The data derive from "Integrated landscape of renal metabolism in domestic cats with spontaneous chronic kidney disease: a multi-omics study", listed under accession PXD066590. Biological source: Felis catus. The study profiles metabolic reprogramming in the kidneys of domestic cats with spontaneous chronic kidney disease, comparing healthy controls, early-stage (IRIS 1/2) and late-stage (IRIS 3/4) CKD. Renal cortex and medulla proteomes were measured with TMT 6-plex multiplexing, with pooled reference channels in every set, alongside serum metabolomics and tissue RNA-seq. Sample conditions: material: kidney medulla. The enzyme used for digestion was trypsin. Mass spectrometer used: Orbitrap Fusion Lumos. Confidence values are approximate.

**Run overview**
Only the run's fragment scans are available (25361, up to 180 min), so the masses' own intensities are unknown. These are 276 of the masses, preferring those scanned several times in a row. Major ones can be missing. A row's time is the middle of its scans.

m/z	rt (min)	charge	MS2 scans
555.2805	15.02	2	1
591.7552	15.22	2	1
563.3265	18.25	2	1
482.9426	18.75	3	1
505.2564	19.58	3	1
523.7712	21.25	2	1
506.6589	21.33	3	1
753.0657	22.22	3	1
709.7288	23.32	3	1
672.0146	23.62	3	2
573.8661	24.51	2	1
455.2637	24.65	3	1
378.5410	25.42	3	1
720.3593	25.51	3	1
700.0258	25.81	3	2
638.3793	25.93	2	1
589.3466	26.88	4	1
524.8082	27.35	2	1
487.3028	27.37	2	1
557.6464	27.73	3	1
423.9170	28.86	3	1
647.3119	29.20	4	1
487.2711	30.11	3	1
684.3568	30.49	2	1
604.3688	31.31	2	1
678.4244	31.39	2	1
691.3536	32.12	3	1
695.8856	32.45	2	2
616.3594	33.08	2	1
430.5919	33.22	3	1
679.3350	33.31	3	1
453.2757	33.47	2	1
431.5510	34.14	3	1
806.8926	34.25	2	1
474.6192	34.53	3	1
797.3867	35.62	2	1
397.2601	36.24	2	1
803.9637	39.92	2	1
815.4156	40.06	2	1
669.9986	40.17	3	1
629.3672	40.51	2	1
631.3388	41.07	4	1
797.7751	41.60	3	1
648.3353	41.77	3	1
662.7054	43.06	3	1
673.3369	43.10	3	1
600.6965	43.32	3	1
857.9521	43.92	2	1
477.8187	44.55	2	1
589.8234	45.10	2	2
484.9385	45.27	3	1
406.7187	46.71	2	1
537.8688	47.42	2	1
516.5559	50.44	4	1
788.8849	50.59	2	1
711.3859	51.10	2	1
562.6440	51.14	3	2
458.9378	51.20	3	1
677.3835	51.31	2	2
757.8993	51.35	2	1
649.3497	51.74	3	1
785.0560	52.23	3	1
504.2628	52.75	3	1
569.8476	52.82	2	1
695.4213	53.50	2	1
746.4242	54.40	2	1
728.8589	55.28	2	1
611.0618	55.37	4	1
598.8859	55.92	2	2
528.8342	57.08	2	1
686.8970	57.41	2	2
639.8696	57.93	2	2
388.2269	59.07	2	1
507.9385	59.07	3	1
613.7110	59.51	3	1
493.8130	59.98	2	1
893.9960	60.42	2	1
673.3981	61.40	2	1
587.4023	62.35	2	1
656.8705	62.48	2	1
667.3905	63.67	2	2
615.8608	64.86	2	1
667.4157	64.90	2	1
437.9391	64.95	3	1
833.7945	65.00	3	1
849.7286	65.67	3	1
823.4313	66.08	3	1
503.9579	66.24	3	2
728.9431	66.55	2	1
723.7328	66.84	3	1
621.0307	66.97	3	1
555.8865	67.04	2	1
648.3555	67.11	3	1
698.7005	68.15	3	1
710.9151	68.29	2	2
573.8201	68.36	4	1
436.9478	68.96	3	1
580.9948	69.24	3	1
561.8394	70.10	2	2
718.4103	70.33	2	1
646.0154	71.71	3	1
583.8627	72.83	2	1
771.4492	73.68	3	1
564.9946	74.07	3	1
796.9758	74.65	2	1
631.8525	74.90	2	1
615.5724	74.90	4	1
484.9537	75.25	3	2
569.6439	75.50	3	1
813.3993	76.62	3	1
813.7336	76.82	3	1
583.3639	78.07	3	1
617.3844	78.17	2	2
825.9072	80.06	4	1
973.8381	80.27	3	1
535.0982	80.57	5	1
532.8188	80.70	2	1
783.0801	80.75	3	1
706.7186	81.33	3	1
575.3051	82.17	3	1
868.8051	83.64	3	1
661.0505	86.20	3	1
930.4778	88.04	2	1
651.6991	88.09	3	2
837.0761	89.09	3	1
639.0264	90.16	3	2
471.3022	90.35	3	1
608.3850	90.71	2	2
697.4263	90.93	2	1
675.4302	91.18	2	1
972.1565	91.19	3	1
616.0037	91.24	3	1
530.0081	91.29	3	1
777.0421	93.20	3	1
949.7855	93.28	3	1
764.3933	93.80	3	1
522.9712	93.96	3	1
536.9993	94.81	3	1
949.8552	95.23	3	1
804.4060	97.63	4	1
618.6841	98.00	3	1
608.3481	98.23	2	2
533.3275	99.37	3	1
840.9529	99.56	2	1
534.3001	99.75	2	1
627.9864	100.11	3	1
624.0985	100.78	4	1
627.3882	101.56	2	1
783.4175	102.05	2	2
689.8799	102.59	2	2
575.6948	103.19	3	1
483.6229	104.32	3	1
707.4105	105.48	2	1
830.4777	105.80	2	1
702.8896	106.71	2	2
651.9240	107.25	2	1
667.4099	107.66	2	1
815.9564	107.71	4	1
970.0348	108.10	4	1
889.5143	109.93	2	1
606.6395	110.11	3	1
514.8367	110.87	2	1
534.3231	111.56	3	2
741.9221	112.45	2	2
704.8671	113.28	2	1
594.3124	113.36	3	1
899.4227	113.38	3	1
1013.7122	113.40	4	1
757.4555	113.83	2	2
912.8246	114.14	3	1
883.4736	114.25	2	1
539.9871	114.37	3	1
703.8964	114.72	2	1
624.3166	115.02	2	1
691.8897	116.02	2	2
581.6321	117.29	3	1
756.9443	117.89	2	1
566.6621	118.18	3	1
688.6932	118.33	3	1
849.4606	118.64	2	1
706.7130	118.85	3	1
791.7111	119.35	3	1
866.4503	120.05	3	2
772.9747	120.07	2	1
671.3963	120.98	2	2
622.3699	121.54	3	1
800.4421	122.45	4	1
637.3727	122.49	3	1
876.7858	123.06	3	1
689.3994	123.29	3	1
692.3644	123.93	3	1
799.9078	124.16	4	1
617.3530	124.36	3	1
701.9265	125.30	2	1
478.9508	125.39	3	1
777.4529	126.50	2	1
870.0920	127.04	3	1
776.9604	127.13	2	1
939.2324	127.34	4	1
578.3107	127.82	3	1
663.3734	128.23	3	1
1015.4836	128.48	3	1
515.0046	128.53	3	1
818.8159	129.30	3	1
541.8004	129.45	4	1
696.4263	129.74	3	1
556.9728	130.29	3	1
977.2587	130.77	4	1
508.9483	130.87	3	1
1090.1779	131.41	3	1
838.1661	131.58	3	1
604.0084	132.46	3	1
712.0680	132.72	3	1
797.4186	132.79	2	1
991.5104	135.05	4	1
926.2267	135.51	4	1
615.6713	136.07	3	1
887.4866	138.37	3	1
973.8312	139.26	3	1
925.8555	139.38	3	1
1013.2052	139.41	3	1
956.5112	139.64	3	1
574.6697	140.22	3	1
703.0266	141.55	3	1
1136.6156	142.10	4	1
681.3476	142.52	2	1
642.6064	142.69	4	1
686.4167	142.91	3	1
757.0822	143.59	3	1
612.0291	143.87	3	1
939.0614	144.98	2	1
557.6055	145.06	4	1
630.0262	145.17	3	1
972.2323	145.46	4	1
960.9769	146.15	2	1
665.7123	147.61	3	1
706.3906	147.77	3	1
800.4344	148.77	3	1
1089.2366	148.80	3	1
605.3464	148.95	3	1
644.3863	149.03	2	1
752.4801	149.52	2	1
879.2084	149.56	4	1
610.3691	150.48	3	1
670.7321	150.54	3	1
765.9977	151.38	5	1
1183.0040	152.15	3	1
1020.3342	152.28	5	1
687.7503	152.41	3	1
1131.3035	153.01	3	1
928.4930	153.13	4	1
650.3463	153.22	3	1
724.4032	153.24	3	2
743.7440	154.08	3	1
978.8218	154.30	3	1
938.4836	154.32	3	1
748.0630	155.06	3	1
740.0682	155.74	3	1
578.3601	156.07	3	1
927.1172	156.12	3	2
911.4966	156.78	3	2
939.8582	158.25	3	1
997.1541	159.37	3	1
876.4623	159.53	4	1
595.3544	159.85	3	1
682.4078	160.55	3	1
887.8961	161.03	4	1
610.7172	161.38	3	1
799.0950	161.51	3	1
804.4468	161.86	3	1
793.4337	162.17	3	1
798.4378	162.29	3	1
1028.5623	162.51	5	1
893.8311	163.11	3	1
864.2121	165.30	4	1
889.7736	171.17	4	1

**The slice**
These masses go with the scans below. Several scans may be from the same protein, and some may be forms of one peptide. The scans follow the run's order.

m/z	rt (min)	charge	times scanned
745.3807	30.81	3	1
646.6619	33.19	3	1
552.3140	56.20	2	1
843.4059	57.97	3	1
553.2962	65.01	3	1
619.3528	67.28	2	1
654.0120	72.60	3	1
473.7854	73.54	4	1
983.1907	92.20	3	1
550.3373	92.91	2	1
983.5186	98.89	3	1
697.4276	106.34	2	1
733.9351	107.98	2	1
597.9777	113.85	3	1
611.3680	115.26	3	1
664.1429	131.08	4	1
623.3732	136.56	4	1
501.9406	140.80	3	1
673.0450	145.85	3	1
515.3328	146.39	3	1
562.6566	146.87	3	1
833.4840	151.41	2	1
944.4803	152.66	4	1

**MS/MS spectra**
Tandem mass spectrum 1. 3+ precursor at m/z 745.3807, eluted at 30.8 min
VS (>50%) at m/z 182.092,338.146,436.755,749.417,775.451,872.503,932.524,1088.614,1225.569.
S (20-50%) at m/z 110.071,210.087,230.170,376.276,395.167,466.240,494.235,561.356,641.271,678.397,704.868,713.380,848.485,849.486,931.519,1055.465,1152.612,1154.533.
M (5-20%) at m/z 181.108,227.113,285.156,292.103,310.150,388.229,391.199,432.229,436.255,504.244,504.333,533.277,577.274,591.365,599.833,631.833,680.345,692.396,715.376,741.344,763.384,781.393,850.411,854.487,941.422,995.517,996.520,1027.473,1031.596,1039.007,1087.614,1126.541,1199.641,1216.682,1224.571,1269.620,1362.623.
Matches:
1. (tmt)-SDTFTC(cam)NVAHPPSNTK(tmt), probability 0.99
Protein: a variant or close relative of Ig-like domain-containing protein (A0ABI7Y1J8)
Ion assignments: 376.28 (y1) | 591.37 (y3) | 678.40 (y4) | 775.45 (y5) | 388.23 (y5++) | 872.50 (y6) | 436.76 (y6++) | 432.23 (b2) | 533.28 (b3) | 680.35 (b4) | 781.39 (b5) | 941.42 (b6) | 1055.47 (b7) | 1154.53 (b8) | 1225.57 (b9) | 1362.62 (b10) | 854.49 (y6-H2O) | 763.38 (b5-H2O) | 1027.47 (a7) | 1126.54 (a8) | 285.16 (internal-NVA) | 110.07 (Imm-H) | 230.17 (whole tag)

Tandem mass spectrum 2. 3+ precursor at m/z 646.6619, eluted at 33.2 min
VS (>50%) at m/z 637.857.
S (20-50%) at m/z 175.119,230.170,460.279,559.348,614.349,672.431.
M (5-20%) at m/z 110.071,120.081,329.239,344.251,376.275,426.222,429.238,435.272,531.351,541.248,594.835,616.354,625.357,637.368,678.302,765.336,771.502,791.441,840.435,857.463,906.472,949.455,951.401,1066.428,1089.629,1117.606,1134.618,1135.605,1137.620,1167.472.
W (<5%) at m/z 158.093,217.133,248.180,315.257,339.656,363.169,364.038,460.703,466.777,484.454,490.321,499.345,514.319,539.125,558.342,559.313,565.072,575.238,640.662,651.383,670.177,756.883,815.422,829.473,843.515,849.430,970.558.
Matches:
1. (tmt)-VMVIVTDGESHDNHR, probability 0.99
Protein: VWFA domain-containing protein (ITGA1, A0ABI7XSL0)
Ion assignments: 175.12 (y1) | 426.22 (y3) | 541.25 (y4) | 678.30 (y5) | 339.66 (y5++) | 765.34 (y6) | 951.40 (y8) | 1066.43 (y9) | 1167.47 (y10) | 329.24 (b1) | 460.28 (b2) | 559.35 (b3) | 672.43 (b4) | 771.50 (b5) | 756.88 (b12++) | 158.09 (y1-NH3) | 575.24 (y10-H2O++) | 531.35 (a3) | 640.66 (prec-H2O+++) | 110.07 (Imm-H) | 230.17 (whole tag)

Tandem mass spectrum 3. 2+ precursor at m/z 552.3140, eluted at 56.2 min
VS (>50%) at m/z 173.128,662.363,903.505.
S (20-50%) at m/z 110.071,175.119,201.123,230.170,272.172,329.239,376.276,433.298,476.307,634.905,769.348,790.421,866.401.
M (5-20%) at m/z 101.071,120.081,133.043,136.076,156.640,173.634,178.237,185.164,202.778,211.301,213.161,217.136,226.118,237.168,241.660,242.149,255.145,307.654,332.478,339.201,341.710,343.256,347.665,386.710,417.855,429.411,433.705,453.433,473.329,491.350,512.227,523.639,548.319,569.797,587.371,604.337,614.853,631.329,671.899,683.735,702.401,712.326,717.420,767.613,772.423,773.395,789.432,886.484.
Matches: no peptide assigned

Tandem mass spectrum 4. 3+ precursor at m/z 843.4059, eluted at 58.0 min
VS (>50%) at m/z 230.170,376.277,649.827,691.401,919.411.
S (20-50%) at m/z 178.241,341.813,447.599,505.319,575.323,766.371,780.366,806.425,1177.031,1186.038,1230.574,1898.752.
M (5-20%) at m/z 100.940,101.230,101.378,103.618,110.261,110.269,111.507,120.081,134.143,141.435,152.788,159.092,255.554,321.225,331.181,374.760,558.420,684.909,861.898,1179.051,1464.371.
Matches:
1. (tmt)-K(tmt)ESC(cam)GYDTC(cam)YDWEK(tmt), probability 0.90
Protein: Complement component C6 (C6, A0ABI7YTL9)
Ion assignments: 376.28 (y1) | 505.32 (y2) | 691.40 (y3) | 806.43 (y4) | 1230.57 (y7) | 649.83 (b7++) | 780.37 (b9++) | 861.90 (b10++) | 919.41 (b11++) | 159.09 (Imm-W) | 230.17 (whole tag)

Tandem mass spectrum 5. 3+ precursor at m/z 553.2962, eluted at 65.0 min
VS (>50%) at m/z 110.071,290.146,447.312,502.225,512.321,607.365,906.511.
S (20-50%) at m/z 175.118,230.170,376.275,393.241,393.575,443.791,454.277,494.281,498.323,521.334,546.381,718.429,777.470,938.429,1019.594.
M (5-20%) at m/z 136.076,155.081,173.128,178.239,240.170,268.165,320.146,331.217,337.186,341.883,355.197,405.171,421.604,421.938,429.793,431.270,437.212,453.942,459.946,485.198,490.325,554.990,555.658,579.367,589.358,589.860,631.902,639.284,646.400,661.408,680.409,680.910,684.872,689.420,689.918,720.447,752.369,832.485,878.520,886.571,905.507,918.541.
Matches:
1. (tmt)-TYIIGELHPDDR, probability 0.99
Protein: Cytochrome b5 heme-binding domain-containing protein (CYB5A, A0ABI7X656)
Ion assignments: 175.12 (y1) | 290.15 (y2) | 405.17 (y3) | 502.23 (y4) | 639.28 (y5) | 320.15 (y5++) | 752.37 (y6) | 938.43 (y8) | 331.22 (b1) | 494.28 (b2) | 607.37 (b3) | 720.45 (b4) | 777.47 (b5) | 906.51 (b6) | 1019.59 (b7) | 684.87 (b10++) | 485.20 (y4-NH3) | 589.36 (b3-H2O) | 579.37 (a3) | 878.52 (a6) | 437.21 (internal-GELH) | 110.07 (Imm-H) | 136.08 (Imm-Y) | 230.17 (whole tag)

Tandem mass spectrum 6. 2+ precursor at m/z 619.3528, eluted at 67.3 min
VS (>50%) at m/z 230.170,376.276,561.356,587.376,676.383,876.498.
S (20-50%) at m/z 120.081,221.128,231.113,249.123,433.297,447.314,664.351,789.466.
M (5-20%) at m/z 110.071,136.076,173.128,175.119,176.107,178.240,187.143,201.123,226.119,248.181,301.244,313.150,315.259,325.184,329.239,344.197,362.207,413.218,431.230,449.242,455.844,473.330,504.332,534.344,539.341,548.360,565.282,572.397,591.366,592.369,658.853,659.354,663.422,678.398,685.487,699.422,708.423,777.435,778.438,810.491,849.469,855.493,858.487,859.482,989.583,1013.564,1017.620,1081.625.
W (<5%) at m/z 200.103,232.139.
Matches:
1. FTISIDNAK(tmt), probability 0.99
Protein: a variant or close relative of Ig-like domain-containing protein (A0ABI7Y1J8)
Ion assignments: 376.28 (y1) | 447.31 (y2) | 561.36 (y3) | 676.38 (y4) | 789.47 (y5) | 876.50 (y6) | 989.58 (y7) | 249.12 (b2) | 362.21 (b3) | 449.24 (b4) | 659.35 (y4-NH3) | 858.49 (y6-H2O) | 231.11 (b2-H2O) | 344.20 (b3-H2O) | 431.23 (b4-H2O) | 221.13 (a2) | 173.13 (internal-IS-CO) | 201.12 (internal-IS) | 120.08 (Imm-F) | 230.17 (whole tag)

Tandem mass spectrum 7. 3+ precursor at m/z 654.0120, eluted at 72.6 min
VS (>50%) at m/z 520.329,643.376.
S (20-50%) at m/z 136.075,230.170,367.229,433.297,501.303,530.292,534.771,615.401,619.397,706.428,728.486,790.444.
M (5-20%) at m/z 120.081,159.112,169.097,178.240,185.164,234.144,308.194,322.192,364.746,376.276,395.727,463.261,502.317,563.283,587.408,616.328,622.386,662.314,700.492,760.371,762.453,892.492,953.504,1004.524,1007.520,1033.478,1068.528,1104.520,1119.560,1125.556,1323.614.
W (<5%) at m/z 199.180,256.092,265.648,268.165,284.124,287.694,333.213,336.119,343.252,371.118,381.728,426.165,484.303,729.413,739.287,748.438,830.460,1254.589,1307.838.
Matches:
1. (tmt)-HYLFYDGESVSGK(tmt), probability 0.99
Protein: VPS26, retromer complex component A (VPS26A, A0ABI7Y685)
Ion assignments: 376.28 (y1) | 433.30 (y2) | 520.33 (y3) | 619.40 (y4) | 706.43 (y5) | 892.49 (y7) | 1007.52 (y8) | 367.23 (b1) | 530.29 (b2) | 265.65 (b2++) | 643.38 (b3) | 322.19 (b3++) | 790.44 (b4) | 395.73 (b4++) | 953.50 (b5) | 1068.53 (b6) | 534.77 (b6++) | 1125.56 (b7) | 563.28 (b7++) | 1254.59 (b8) | 502.32 (y3-H2O) | 1323.61 (b9-H2O) | 662.31 (b9-H2O++) | 762.45 (a4) | 336.12 (internal-YDG) | 426.17 (internal-FYD) | 120.08 (Imm-F) | 136.08 (Imm-Y) | 230.17 (whole tag)

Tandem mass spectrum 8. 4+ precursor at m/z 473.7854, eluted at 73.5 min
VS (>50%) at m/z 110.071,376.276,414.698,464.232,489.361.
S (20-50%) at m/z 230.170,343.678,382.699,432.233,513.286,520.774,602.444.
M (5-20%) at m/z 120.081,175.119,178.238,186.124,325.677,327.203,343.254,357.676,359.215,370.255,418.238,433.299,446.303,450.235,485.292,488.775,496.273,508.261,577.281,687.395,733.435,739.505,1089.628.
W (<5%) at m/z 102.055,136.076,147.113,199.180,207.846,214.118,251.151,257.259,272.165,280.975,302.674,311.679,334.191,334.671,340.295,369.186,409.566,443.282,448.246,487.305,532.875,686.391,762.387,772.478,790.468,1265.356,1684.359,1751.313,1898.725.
Matches:
1. (tmt)-M(ox)AEHNVLLHLIK(tmt), probability 0.99
Protein: Endoribonuclease LACTB2 (LACTB2, A0ABI7W6Y1)
Ion assignments: 376.28 (y1) | 489.36 (y2) | 602.44 (y3) | 739.51 (y4) | 370.26 (y4++) | 532.88 (y7++) | 448.25 (b2) | 577.28 (b3) | 357.68 (b4++) | 414.70 (b5++) | 464.23 (b6++) | 520.77 (b7++) | 513.29 (b3-CH4SO) | 1089.63 (b8-CH4SO) | 186.12 (internal-NV-CO) | 214.12 (internal-NV) | 251.15 (internal-LH) | 327.20 (internal-NVL) | 102.06 (Imm-E) | 110.07 (Imm-H) | 230.17 (whole tag)

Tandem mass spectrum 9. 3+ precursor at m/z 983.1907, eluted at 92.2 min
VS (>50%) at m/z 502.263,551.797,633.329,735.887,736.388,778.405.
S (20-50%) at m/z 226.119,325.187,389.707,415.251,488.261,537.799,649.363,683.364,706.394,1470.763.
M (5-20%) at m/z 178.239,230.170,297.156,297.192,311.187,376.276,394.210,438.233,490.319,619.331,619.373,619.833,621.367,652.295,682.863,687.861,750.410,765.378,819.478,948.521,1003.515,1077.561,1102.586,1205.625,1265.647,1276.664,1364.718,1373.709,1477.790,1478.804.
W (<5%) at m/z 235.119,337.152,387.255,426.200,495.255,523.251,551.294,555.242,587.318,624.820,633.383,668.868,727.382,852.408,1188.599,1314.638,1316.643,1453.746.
Matches:
1. (tmt)-GQPHEPQVYVLPPAQEELSENK(tmt), probability 0.99
Protein: Ig-like domain-containing protein (A0ABI7Y1J8)
Ion assignments: 376.28 (y1) | 490.32 (y2) | 706.39 (y4) | 819.48 (y5) | 948.52 (y6) | 1077.56 (y7) | 1205.63 (y8) | 1276.66 (y9) | 1373.71 (y10) | 1470.76 (y11) | 735.89 (y11++) | 415.25 (b2) | 649.36 (b4) | 325.19 (b4++) | 778.41 (b5) | 389.71 (b5++) | 438.23 (b6++) | 1003.52 (b7) | 502.26 (b7++) | 1102.59 (b8) | 551.80 (b8++) | 1265.65 (b9) | 633.33 (b9++) | 1364.72 (b10) | 682.86 (b10++) | 1477.79 (b11) | 1188.60 (y8-NH3) | 1453.75 (y11-NH3) | 624.82 (b9-NH3++) | 387.26 (a2) | 621.37 (a4) | 750.41 (a5) | 226.12 (internal-QP) | 235.12 (internal-PH) | 297.16 (internal-PAQ) | 394.21 (internal-PPAQ) | 426.20 (internal-PAQE) | 523.25 (internal-PPAQE) | 555.24 (internal-PAQEE) | 587.32 (internal-PQVYV) | 652.30 (internal-PPAQEE) | 230.17 (whole tag) | 683.36 (b10++ M+1) | 736.39 (y11++ M+1) | 1478.80 (b11 M+1)

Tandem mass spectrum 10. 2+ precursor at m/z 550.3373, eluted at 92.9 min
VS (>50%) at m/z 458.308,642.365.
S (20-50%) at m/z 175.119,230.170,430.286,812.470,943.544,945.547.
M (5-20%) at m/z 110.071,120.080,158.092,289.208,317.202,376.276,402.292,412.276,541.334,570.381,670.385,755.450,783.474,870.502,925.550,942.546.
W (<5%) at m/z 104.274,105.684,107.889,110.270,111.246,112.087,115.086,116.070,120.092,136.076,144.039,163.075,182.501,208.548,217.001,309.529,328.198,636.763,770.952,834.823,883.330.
Matches:
1. (tmt)-SLPDLGLR, probability 0.99
Protein: pyruvate carboxylase (PC, A0ABI8ASF2)
Ion assignments: 175.12 (y1) | 458.31 (y4) | 670.39 (y6) | 783.47 (y7) | 317.20 (b1) | 430.29 (b2) | 642.37 (b4) | 755.45 (b5) | 812.47 (b6) | 925.55 (b7) | 158.09 (y1-NH3) | 328.20 (y3-NH3) | 412.28 (b2-H2O) | 289.21 (a1) | 402.29 (a2) | 541.33 (prec-H2O++) | 112.09 (Imm-R-NH3) | 230.17 (whole tag)

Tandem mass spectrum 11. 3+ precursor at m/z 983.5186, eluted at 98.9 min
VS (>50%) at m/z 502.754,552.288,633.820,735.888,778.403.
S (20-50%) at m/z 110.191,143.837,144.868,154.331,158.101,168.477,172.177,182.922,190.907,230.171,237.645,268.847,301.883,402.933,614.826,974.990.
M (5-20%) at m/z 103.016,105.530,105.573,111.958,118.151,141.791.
Relative to scan 9, the neutral mass is about 0.98 Da heavier. Recurring here: scan 9's b5 and y11++. Shifted by that mass, divided by the ion's charge: that scan's b7++ to 502.75, b8++ to 552.29, b9++ to 633.82.
Matches:
1. (tmt)-GQPHEPQ(deam)VYVLPPAQEELSENK(tmt), probability 0.55
Protein: Ig-like domain-containing protein (A0ABI7Y1J8), if the peptide is right
Ion assignments: 735.89 (y11++) | 778.40 (b5) | 502.75 (b7++) | 552.29 (b8++) | 633.82 (b9++) | 230.17 (whole tag)

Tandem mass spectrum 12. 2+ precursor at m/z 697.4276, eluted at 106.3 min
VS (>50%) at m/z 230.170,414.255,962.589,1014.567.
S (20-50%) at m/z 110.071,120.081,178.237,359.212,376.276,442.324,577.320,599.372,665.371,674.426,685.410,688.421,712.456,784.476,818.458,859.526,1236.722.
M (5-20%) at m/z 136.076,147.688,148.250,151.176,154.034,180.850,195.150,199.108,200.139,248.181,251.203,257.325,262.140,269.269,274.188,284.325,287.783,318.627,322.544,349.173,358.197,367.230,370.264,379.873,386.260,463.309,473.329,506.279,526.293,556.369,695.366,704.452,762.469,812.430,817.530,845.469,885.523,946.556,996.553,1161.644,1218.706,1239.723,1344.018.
Matches:
1. (tmt)-EFAIQISK(tmt), probability 0.99
Protein: VWFA domain-containing protein (ITGA1, A0ABI7XSL0)
Ion assignments: 376.28 (y1) | 463.31 (y2) | 704.45 (y4) | 817.53 (y5) | 359.21 (b1) | 506.28 (b2) | 577.32 (b3) | 818.46 (b5) | 688.42 (prec-H2O++) | 120.08 (Imm-F) | 230.17 (whole tag)

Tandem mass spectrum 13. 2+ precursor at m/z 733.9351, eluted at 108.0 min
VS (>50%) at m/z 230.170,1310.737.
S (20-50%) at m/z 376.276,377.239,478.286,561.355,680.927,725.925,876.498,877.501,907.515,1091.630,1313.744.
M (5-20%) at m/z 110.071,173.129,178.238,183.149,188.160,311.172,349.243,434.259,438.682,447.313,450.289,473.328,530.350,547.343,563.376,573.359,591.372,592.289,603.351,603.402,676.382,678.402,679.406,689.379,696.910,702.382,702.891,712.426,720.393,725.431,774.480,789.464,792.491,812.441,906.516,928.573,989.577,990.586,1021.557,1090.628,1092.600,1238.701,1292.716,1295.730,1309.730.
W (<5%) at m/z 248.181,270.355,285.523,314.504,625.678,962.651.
Against scan 6, the neutral mass is about 229.16 Da heavier. The peaks in common include scan 6's y1, y2, y3, y4, y5, y6 and y7. Moved by the same mass: that scan's b2 to 478.29, b3 to 591.37, b4 to 678.40.
Matches:
1. (tmt)-FTISIDNAK(tmt), probability 0.99
Protein: a variant or close relative of Ig-like domain-containing protein (A0ABI7Y1J8)
Ion assignments: 376.28 (y1) | 447.31 (y2) | 561.36 (y3) | 676.38 (y4) | 789.46 (y5) | 876.50 (y6) | 989.58 (y7) | 1090.63 (y8) | 377.24 (b1) | 478.29 (b2) | 591.37 (b3) | 678.40 (b4) | 906.52 (b6) | 573.36 (b3-H2O) | 349.24 (a1) | 450.29 (a2) | 563.38 (a3) | 230.17 (whole tag)

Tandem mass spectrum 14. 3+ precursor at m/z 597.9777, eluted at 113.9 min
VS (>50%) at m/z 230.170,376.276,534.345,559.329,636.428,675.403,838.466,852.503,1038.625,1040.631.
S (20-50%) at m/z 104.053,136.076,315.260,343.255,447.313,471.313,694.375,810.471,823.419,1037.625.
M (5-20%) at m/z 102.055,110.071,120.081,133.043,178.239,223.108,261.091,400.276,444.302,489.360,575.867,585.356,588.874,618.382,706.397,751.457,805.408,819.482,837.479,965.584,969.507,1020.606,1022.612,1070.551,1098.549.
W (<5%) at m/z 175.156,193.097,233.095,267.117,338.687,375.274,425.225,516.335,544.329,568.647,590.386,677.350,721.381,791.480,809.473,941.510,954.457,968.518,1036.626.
Matches: no peptide assigned

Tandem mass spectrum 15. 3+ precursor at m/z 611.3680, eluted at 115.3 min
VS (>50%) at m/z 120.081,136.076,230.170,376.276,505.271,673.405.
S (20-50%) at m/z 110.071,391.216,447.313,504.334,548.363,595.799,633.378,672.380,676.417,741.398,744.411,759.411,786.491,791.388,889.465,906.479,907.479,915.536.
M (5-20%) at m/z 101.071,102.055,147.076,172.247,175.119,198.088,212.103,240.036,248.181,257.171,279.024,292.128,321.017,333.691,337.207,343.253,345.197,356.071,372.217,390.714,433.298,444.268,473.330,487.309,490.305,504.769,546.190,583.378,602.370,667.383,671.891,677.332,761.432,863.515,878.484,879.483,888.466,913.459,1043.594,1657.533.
Matches:
1. (tmt)-TSLAALEQIQTAK(tmt), probability 0.99
Protein: GRIP1 associated protein 1 (GRIPAP1, A0ABI7W379)
Ion assignments: 376.28 (y1) | 447.31 (y2) | 548.36 (y3) | 676.42 (y4) | 602.37 (b4) | 673.41 (b5) | 786.49 (b6) | 915.54 (b7) | 1043.59 (b8) | 101.07 (Imm-Q) | 102.06 (Imm-E) | 230.17 (whole tag)
Likely co-fragmented peptide: (tmt)-DVIDSFYQEQK(tmt), charge 3, m/z 610.66; its peaks: 444.27 (b2) | 504.33 (y2) | 633.38 (y3) | 672.38 (b4) | 759.41 (b5) | 761.43 (y4) | 906.48 (b6)

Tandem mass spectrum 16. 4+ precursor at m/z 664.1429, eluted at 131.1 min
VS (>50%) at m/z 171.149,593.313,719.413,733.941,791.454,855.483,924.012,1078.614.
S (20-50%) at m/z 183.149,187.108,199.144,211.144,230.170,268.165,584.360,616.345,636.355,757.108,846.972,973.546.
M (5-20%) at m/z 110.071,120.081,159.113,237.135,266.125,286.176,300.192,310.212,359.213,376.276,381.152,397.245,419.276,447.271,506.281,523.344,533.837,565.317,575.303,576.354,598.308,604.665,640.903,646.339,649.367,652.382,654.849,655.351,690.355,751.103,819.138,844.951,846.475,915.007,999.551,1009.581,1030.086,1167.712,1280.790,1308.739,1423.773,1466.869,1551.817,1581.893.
Matches:
1. VVSVLPIVHQDWLTGK(tmt)EFK(tmt), probability 0.99
Protein: a variant or close relative of Ig-like domain-containing protein (A0ABI7Y1J8)
Ion assignments: 376.28 (y1) | 523.34 (y2) | 652.38 (y3) | 533.84 (y5++) | 1167.71 (y6) | 584.36 (y6++) | 1280.79 (y7) | 640.90 (y7++) | 1466.87 (y8) | 733.94 (y8++) | 1581.89 (y9) | 791.45 (y9++) | 855.48 (y10++) | 924.01 (y11++) | 616.35 (y11+++) | 973.55 (y12++) | 649.37 (y12+++) | 1030.09 (y13++) | 1078.61 (y14++) | 719.41 (y14+++) | 757.11 (y15+++) | 819.14 (y17+++) | 199.14 (b2) | 286.18 (b3) | 846.48 (y10-H2O++) | 846.97 (y10-NH3++) | 915.01 (y11-H2O++) | 268.17 (b3-H2O) | 171.15 (a2) | 159.11 (internal-VS-CO) | 183.15 (internal-LP-CO) | 187.11 (internal-VS) | 211.14 (internal-LP) | 237.14 (internal-VH) | 266.13 (internal-HQ) | 300.19 (internal-SVL) | 310.21 (internal-VLP) | 381.15 (internal-HQD) | 397.25 (internal-SVLP) | 447.27 (internal-PIVH) | 690.36 (internal-PIVHQD) | 110.07 (Imm-H) | 120.08 (Imm-F) | 230.17 (whole tag)

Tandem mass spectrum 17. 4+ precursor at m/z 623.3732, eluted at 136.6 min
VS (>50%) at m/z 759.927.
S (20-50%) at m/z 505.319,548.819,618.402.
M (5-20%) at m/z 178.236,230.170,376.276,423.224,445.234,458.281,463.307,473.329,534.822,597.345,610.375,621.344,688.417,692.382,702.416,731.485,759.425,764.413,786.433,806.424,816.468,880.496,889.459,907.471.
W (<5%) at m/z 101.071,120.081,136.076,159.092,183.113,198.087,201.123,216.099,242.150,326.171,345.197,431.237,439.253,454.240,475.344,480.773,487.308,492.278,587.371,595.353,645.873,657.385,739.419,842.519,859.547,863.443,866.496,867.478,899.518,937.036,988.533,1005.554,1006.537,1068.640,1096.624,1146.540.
Matches:
1. (tmt)-VEGRPGASLPPLDLQLLEK(tmt), probability 0.99
Protein: pyruvate carboxylase (PC, A0ABI8ASF2)
Ion assignments: 376.28 (y1) | 505.32 (y2) | 618.40 (y3) | 731.49 (y4) | 859.55 (y5) | 458.28 (b2) | 492.28 (b8++) | 1096.62 (b9) | 548.82 (b9++) | 597.35 (b10++) | 645.87 (b11++) | 702.42 (b12++) | 759.93 (b13++) | 816.47 (b14++) | 880.50 (b15++) | 937.04 (b16++) | 842.52 (y5-NH3) | 487.31 (a3) | 1068.64 (a9) | 183.11 (internal-SL-H2O) | 198.09 (internal-GAS-H2O) | 201.12 (internal-SL) | 216.10 (internal-GAS) | 242.15 (internal-LQ) | 326.17 (internal-PLD) | 423.22 (internal-PPLD) | 439.25 (internal-PLDL) | 101.07 (Imm-Q) | 230.17 (whole tag)

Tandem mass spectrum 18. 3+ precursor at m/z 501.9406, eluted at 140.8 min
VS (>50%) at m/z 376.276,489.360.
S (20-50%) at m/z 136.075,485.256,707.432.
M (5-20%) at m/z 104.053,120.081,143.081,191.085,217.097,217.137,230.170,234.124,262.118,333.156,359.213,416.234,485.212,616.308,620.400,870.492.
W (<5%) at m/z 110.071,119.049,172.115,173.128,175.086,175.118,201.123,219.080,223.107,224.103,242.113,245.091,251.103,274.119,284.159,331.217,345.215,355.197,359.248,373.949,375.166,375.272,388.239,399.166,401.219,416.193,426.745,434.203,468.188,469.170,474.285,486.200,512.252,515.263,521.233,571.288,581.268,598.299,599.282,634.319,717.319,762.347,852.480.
Matches:
1. NFATSLYSMIK(tmt), probability 0.99
Protein: Annexin (ANXA5, A0ABI7XV86)
Ion assignments: 376.28 (y1) | 489.36 (y2) | 620.40 (y3) | 707.43 (y4) | 870.49 (y5) | 262.12 (b2) | 333.16 (b3) | 434.20 (b4) | 521.23 (b5) | 634.32 (b6) | 359.25 (y1-NH3) | 345.22 (y4-H2O++) | 852.48 (y5-H2O) | 426.75 (y5-H2O++) | 245.09 (b2-NH3) | 416.19 (b4-H2O) | 616.31 (b6-H2O) | 234.12 (a2) | 173.13 (internal-SL-CO) | 191.09 (internal-SM-CO) | 201.12 (internal-SL) | 219.08 (internal-SM) | 223.11 (internal-YS-CO) | 251.10 (internal-YS) | 104.05 (Imm-M) | 120.08 (Imm-F) | 136.08 (Imm-Y) | 230.17 (whole tag)

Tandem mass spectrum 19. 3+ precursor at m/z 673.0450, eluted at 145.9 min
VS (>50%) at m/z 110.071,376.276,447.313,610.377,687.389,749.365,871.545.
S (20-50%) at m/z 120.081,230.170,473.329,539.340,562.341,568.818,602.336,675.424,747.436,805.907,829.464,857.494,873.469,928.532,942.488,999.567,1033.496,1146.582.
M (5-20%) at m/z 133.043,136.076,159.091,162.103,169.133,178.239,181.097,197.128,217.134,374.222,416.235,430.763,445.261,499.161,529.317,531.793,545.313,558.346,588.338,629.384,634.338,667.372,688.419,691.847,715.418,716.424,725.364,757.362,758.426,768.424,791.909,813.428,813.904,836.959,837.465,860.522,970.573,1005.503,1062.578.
Matches:
1. (tmt)-NTLEWC(cam)LPVIDAK(tmt), probability 0.99
Protein: Coatomer subunit delta (ARCN1, A0ABI8ACA0)
Ion assignments: 376.28 (y1) | 447.31 (y2) | 562.34 (y3) | 675.42 (y4) | 871.55 (y6) | 837.47 (y12++) | 445.26 (b2) | 558.35 (b3) | 687.39 (b4) | 873.47 (b5) | 1033.50 (b6) | 1146.58 (b7) | 545.31 (y3-NH3) | 1005.50 (a6) | 667.37 (prec-NH3+++) | 133.04 (Imm-C(cam)) | 159.09 (Imm-W) | 230.17 (whole tag)

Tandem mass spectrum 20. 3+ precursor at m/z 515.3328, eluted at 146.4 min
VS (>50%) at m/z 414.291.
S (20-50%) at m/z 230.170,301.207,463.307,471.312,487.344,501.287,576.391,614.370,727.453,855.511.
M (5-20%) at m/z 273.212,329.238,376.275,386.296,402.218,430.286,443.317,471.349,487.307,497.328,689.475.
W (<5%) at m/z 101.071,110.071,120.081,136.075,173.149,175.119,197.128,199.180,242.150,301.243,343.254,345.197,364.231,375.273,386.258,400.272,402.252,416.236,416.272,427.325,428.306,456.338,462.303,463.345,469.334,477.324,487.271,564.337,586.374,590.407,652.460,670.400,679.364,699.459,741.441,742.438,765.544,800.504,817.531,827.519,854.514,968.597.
Matches:
1. (tmt)-VGDIIQIISK(tmt), probability 0.99
Protein: Calcium/calmodulin dependent serine protein kinase (CASK, A0ABI7VTE8)
Ion assignments: 376.28 (y1) | 463.31 (y2) | 576.39 (y3) | 689.48 (y4) | 817.53 (y5) | 329.24 (b1) | 386.26 (b2) | 501.29 (b3) | 614.37 (b4) | 727.45 (b5) | 855.51 (b6) | 968.60 (b7) | 800.50 (y5-NH3) | 301.24 (a1) | 586.37 (a4) | 699.46 (a5) | 827.52 (a6) | 101.07 (Imm-Q) | 230.17 (whole tag)

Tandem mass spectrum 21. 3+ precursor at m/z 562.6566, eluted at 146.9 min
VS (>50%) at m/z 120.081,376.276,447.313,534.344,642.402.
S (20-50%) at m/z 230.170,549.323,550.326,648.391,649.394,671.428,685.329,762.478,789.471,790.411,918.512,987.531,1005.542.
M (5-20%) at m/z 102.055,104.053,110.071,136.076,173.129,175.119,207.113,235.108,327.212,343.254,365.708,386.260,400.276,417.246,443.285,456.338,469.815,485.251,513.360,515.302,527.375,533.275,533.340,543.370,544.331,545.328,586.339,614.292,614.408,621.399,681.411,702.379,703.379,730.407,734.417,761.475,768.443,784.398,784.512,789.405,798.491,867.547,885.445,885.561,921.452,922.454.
Matches:
1. (tmt)-LLADFESFSAK(tmt), probability 0.99
Protein: Peroxisomal 2,4-dienoyl-CoA reductase [(3E)-enoyl-CoA-producing] (DECR2, A0ABI7WN30)
Ion assignments: 376.28 (y1) | 447.31 (y2) | 534.34 (y3) | 681.41 (y4) | 768.44 (y5) | 343.25 (b1) | 456.34 (b2) | 527.38 (b3) | 642.40 (b4) | 789.47 (b5) | 918.51 (b6) | 1005.54 (b7) | 987.53 (b7-H2O) | 614.41 (a4) | 761.48 (a5) | 207.11 (internal-SF-CO) | 235.11 (internal-SF) | 102.06 (Imm-E) | 120.08 (Imm-F) | 230.17 (whole tag)

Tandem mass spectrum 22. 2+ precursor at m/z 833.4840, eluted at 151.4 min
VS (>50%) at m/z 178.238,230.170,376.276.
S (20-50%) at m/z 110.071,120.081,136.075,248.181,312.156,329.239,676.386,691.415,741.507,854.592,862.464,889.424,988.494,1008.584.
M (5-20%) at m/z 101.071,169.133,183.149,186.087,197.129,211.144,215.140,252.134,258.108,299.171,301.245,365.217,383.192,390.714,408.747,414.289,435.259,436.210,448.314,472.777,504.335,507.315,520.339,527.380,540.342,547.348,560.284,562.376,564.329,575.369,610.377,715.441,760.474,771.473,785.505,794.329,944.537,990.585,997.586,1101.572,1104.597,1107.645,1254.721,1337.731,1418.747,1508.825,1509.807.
Matches:
1. (tmt)-VFAEWLESVK(tmt), probability 0.99
Protein: Complement component C6 (C6, A0ABI7YTL9)
Ion assignments: 376.28 (y1) | 562.38 (y3) | 691.42 (y4) | 990.59 (y6) | 1337.73 (y9) | 329.24 (b1) | 547.35 (b3) | 676.39 (b4) | 862.46 (b5) | 1104.60 (b7) | 301.25 (a1) | 448.31 (a2) | 120.08 (Imm-F) | 230.17 (whole tag)

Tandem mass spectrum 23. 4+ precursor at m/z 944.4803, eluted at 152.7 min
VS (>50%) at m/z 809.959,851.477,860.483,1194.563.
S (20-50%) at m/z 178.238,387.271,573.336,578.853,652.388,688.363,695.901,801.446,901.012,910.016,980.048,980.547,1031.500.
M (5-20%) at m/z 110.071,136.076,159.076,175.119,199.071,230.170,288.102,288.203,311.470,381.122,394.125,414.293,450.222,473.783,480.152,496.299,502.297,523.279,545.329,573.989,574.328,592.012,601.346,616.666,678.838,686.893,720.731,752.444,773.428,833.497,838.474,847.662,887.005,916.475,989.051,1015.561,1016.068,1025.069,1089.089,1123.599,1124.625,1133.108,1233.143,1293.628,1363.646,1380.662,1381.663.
Matches:
1. (tmt)-TEEK(tmt)PIFSLDTVASAESMSVYDDIDADVLR, probability 0.99
Protein: ATP synthase subunit gamma (ATP5F1C, A0ABI7YGW2)
Ion assignments: 175.12 (y1) | 288.20 (y2) | 387.27 (y3) | 502.30 (y4) | 573.34 (y5) | 688.36 (y6) | 801.45 (y7) | 916.48 (y8) | 1031.50 (y9) | 1194.56 (y10) | 1293.63 (y11) | 1380.66 (y12) | 473.78 (b4++) | 578.85 (b6++) | 652.39 (b7++) | 695.90 (b8++) | 752.44 (b9++) | 809.96 (b10++) | 860.48 (b11++) | 910.02 (b12++) | 989.05 (b14++) | 1089.09 (b16++) | 1363.65 (y12-NH3) | 686.89 (b8-H2O++) | 851.48 (b11-H2O++) | 901.01 (b12-H2O++) | 980.05 (b14-H2O++) | 1015.56 (b15-H2O++) | 1123.60 (b17-H2O++) | 159.08 (internal-AS) | 394.13 (internal-YDD) | 136.08 (Imm-Y) | 230.17 (whole tag) | 980.55 (b14-H2O++ M+1) | 1016.07 (b15-H2O++ M+1) | 1381.66 (y12 M+1)

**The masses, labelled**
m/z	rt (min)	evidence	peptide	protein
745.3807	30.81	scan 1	(tmt)-SDTFTC(cam)NVAHPPSNTK(tmt)	a variant or close relative of Ig-like domain-containing protein (A0ABI7Y1J8)
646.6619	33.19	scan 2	(tmt)-VMVIVTDGESHDNHR	ITGA1
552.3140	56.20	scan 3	no label	-
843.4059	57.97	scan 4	(tmt)-K(tmt)ESC(cam)GYDTC(cam)YDWEK(tmt)	Complement component C6 (A0ABI7YTL9)
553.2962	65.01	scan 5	(tmt)-TYIIGELHPDDR	CYB5A
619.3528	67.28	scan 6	FTISIDNAK(tmt)	a variant or close relative of Ig-like domain-containing protein (A0ABI7Y1J8)
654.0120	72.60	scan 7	(tmt)-HYLFYDGESVSGK(tmt)	VPS26A
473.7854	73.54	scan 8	(tmt)-M(ox)AEHNVLLHLIK(tmt)	LACTB2
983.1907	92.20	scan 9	(tmt)-GQPHEPQVYVLPPAQEELSENK(tmt)	Ig-like domain-containing protein (A0ABI7Y1J8)
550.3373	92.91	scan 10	(tmt)-SLPDLGLR	pyruvate carboxylase (A0ABI8ASF2)
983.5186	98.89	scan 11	(tmt)-GQPHEPQ(deam)VYVLPPAQEELSENK(tmt) (uncertain)	Ig-like domain-containing protein (A0ABI7Y1J8), if the peptide is right
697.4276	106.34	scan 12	(tmt)-EFAIQISK(tmt)	ITGA1
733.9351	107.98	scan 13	(tmt)-FTISIDNAK(tmt)	a variant or close relative of Ig-like domain-containing protein (A0ABI7Y1J8)
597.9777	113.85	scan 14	no label	-
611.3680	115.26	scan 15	(tmt)-TSLAALEQIQTAK(tmt)	GRIPAP1
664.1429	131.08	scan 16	VVSVLPIVHQDWLTGK(tmt)EFK(tmt)	a variant or close relative of Ig-like domain-containing protein (A0ABI7Y1J8)
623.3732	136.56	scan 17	(tmt)-VEGRPGASLPPLDLQLLEK(tmt)	pyruvate carboxylase (A0ABI8ASF2)
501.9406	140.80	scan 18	NFATSLYSMIK(tmt)	ANXA5
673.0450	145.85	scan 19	(tmt)-NTLEWC(cam)LPVIDAK(tmt)	ARCN1
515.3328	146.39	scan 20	(tmt)-VGDIIQIISK(tmt)	CASK
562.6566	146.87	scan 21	(tmt)-LLADFESFSAK(tmt)	DECR2
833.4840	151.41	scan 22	(tmt)-VFAEWLESVK(tmt)	Complement component C6 (A0ABI7YTL9)
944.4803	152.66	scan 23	(tmt)-TEEK(tmt)PIFSLDTVASAESMSVYDDIDADVLR	ATP5F1C

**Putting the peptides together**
- Scans 1, 6, 9, 13 and 16: 4 peptides of Ig-like domain-containing protein (A0ABI7Y1J8) or of its close relatives. Scan 11 may belong here too.
- Scans 2 and 12: 2 peptides of VWFA domain-containing protein (ITGA1, A0ABI7XSL0). These scans cover residues 286-300 and 1137-1144 of its 1190 residues.
- Scans 4 and 22: 2 peptides of Complement component C6 (C6, A0ABI7YTL9). These scans cover residues 467-476 and 857-870 of its 932 residues.
- Scans 10 and 17: 2 peptides of pyruvate carboxylase (PC, A0ABI8ASF2). These scans cover residues 421-428 and 1039-1057 of its 1243 residues.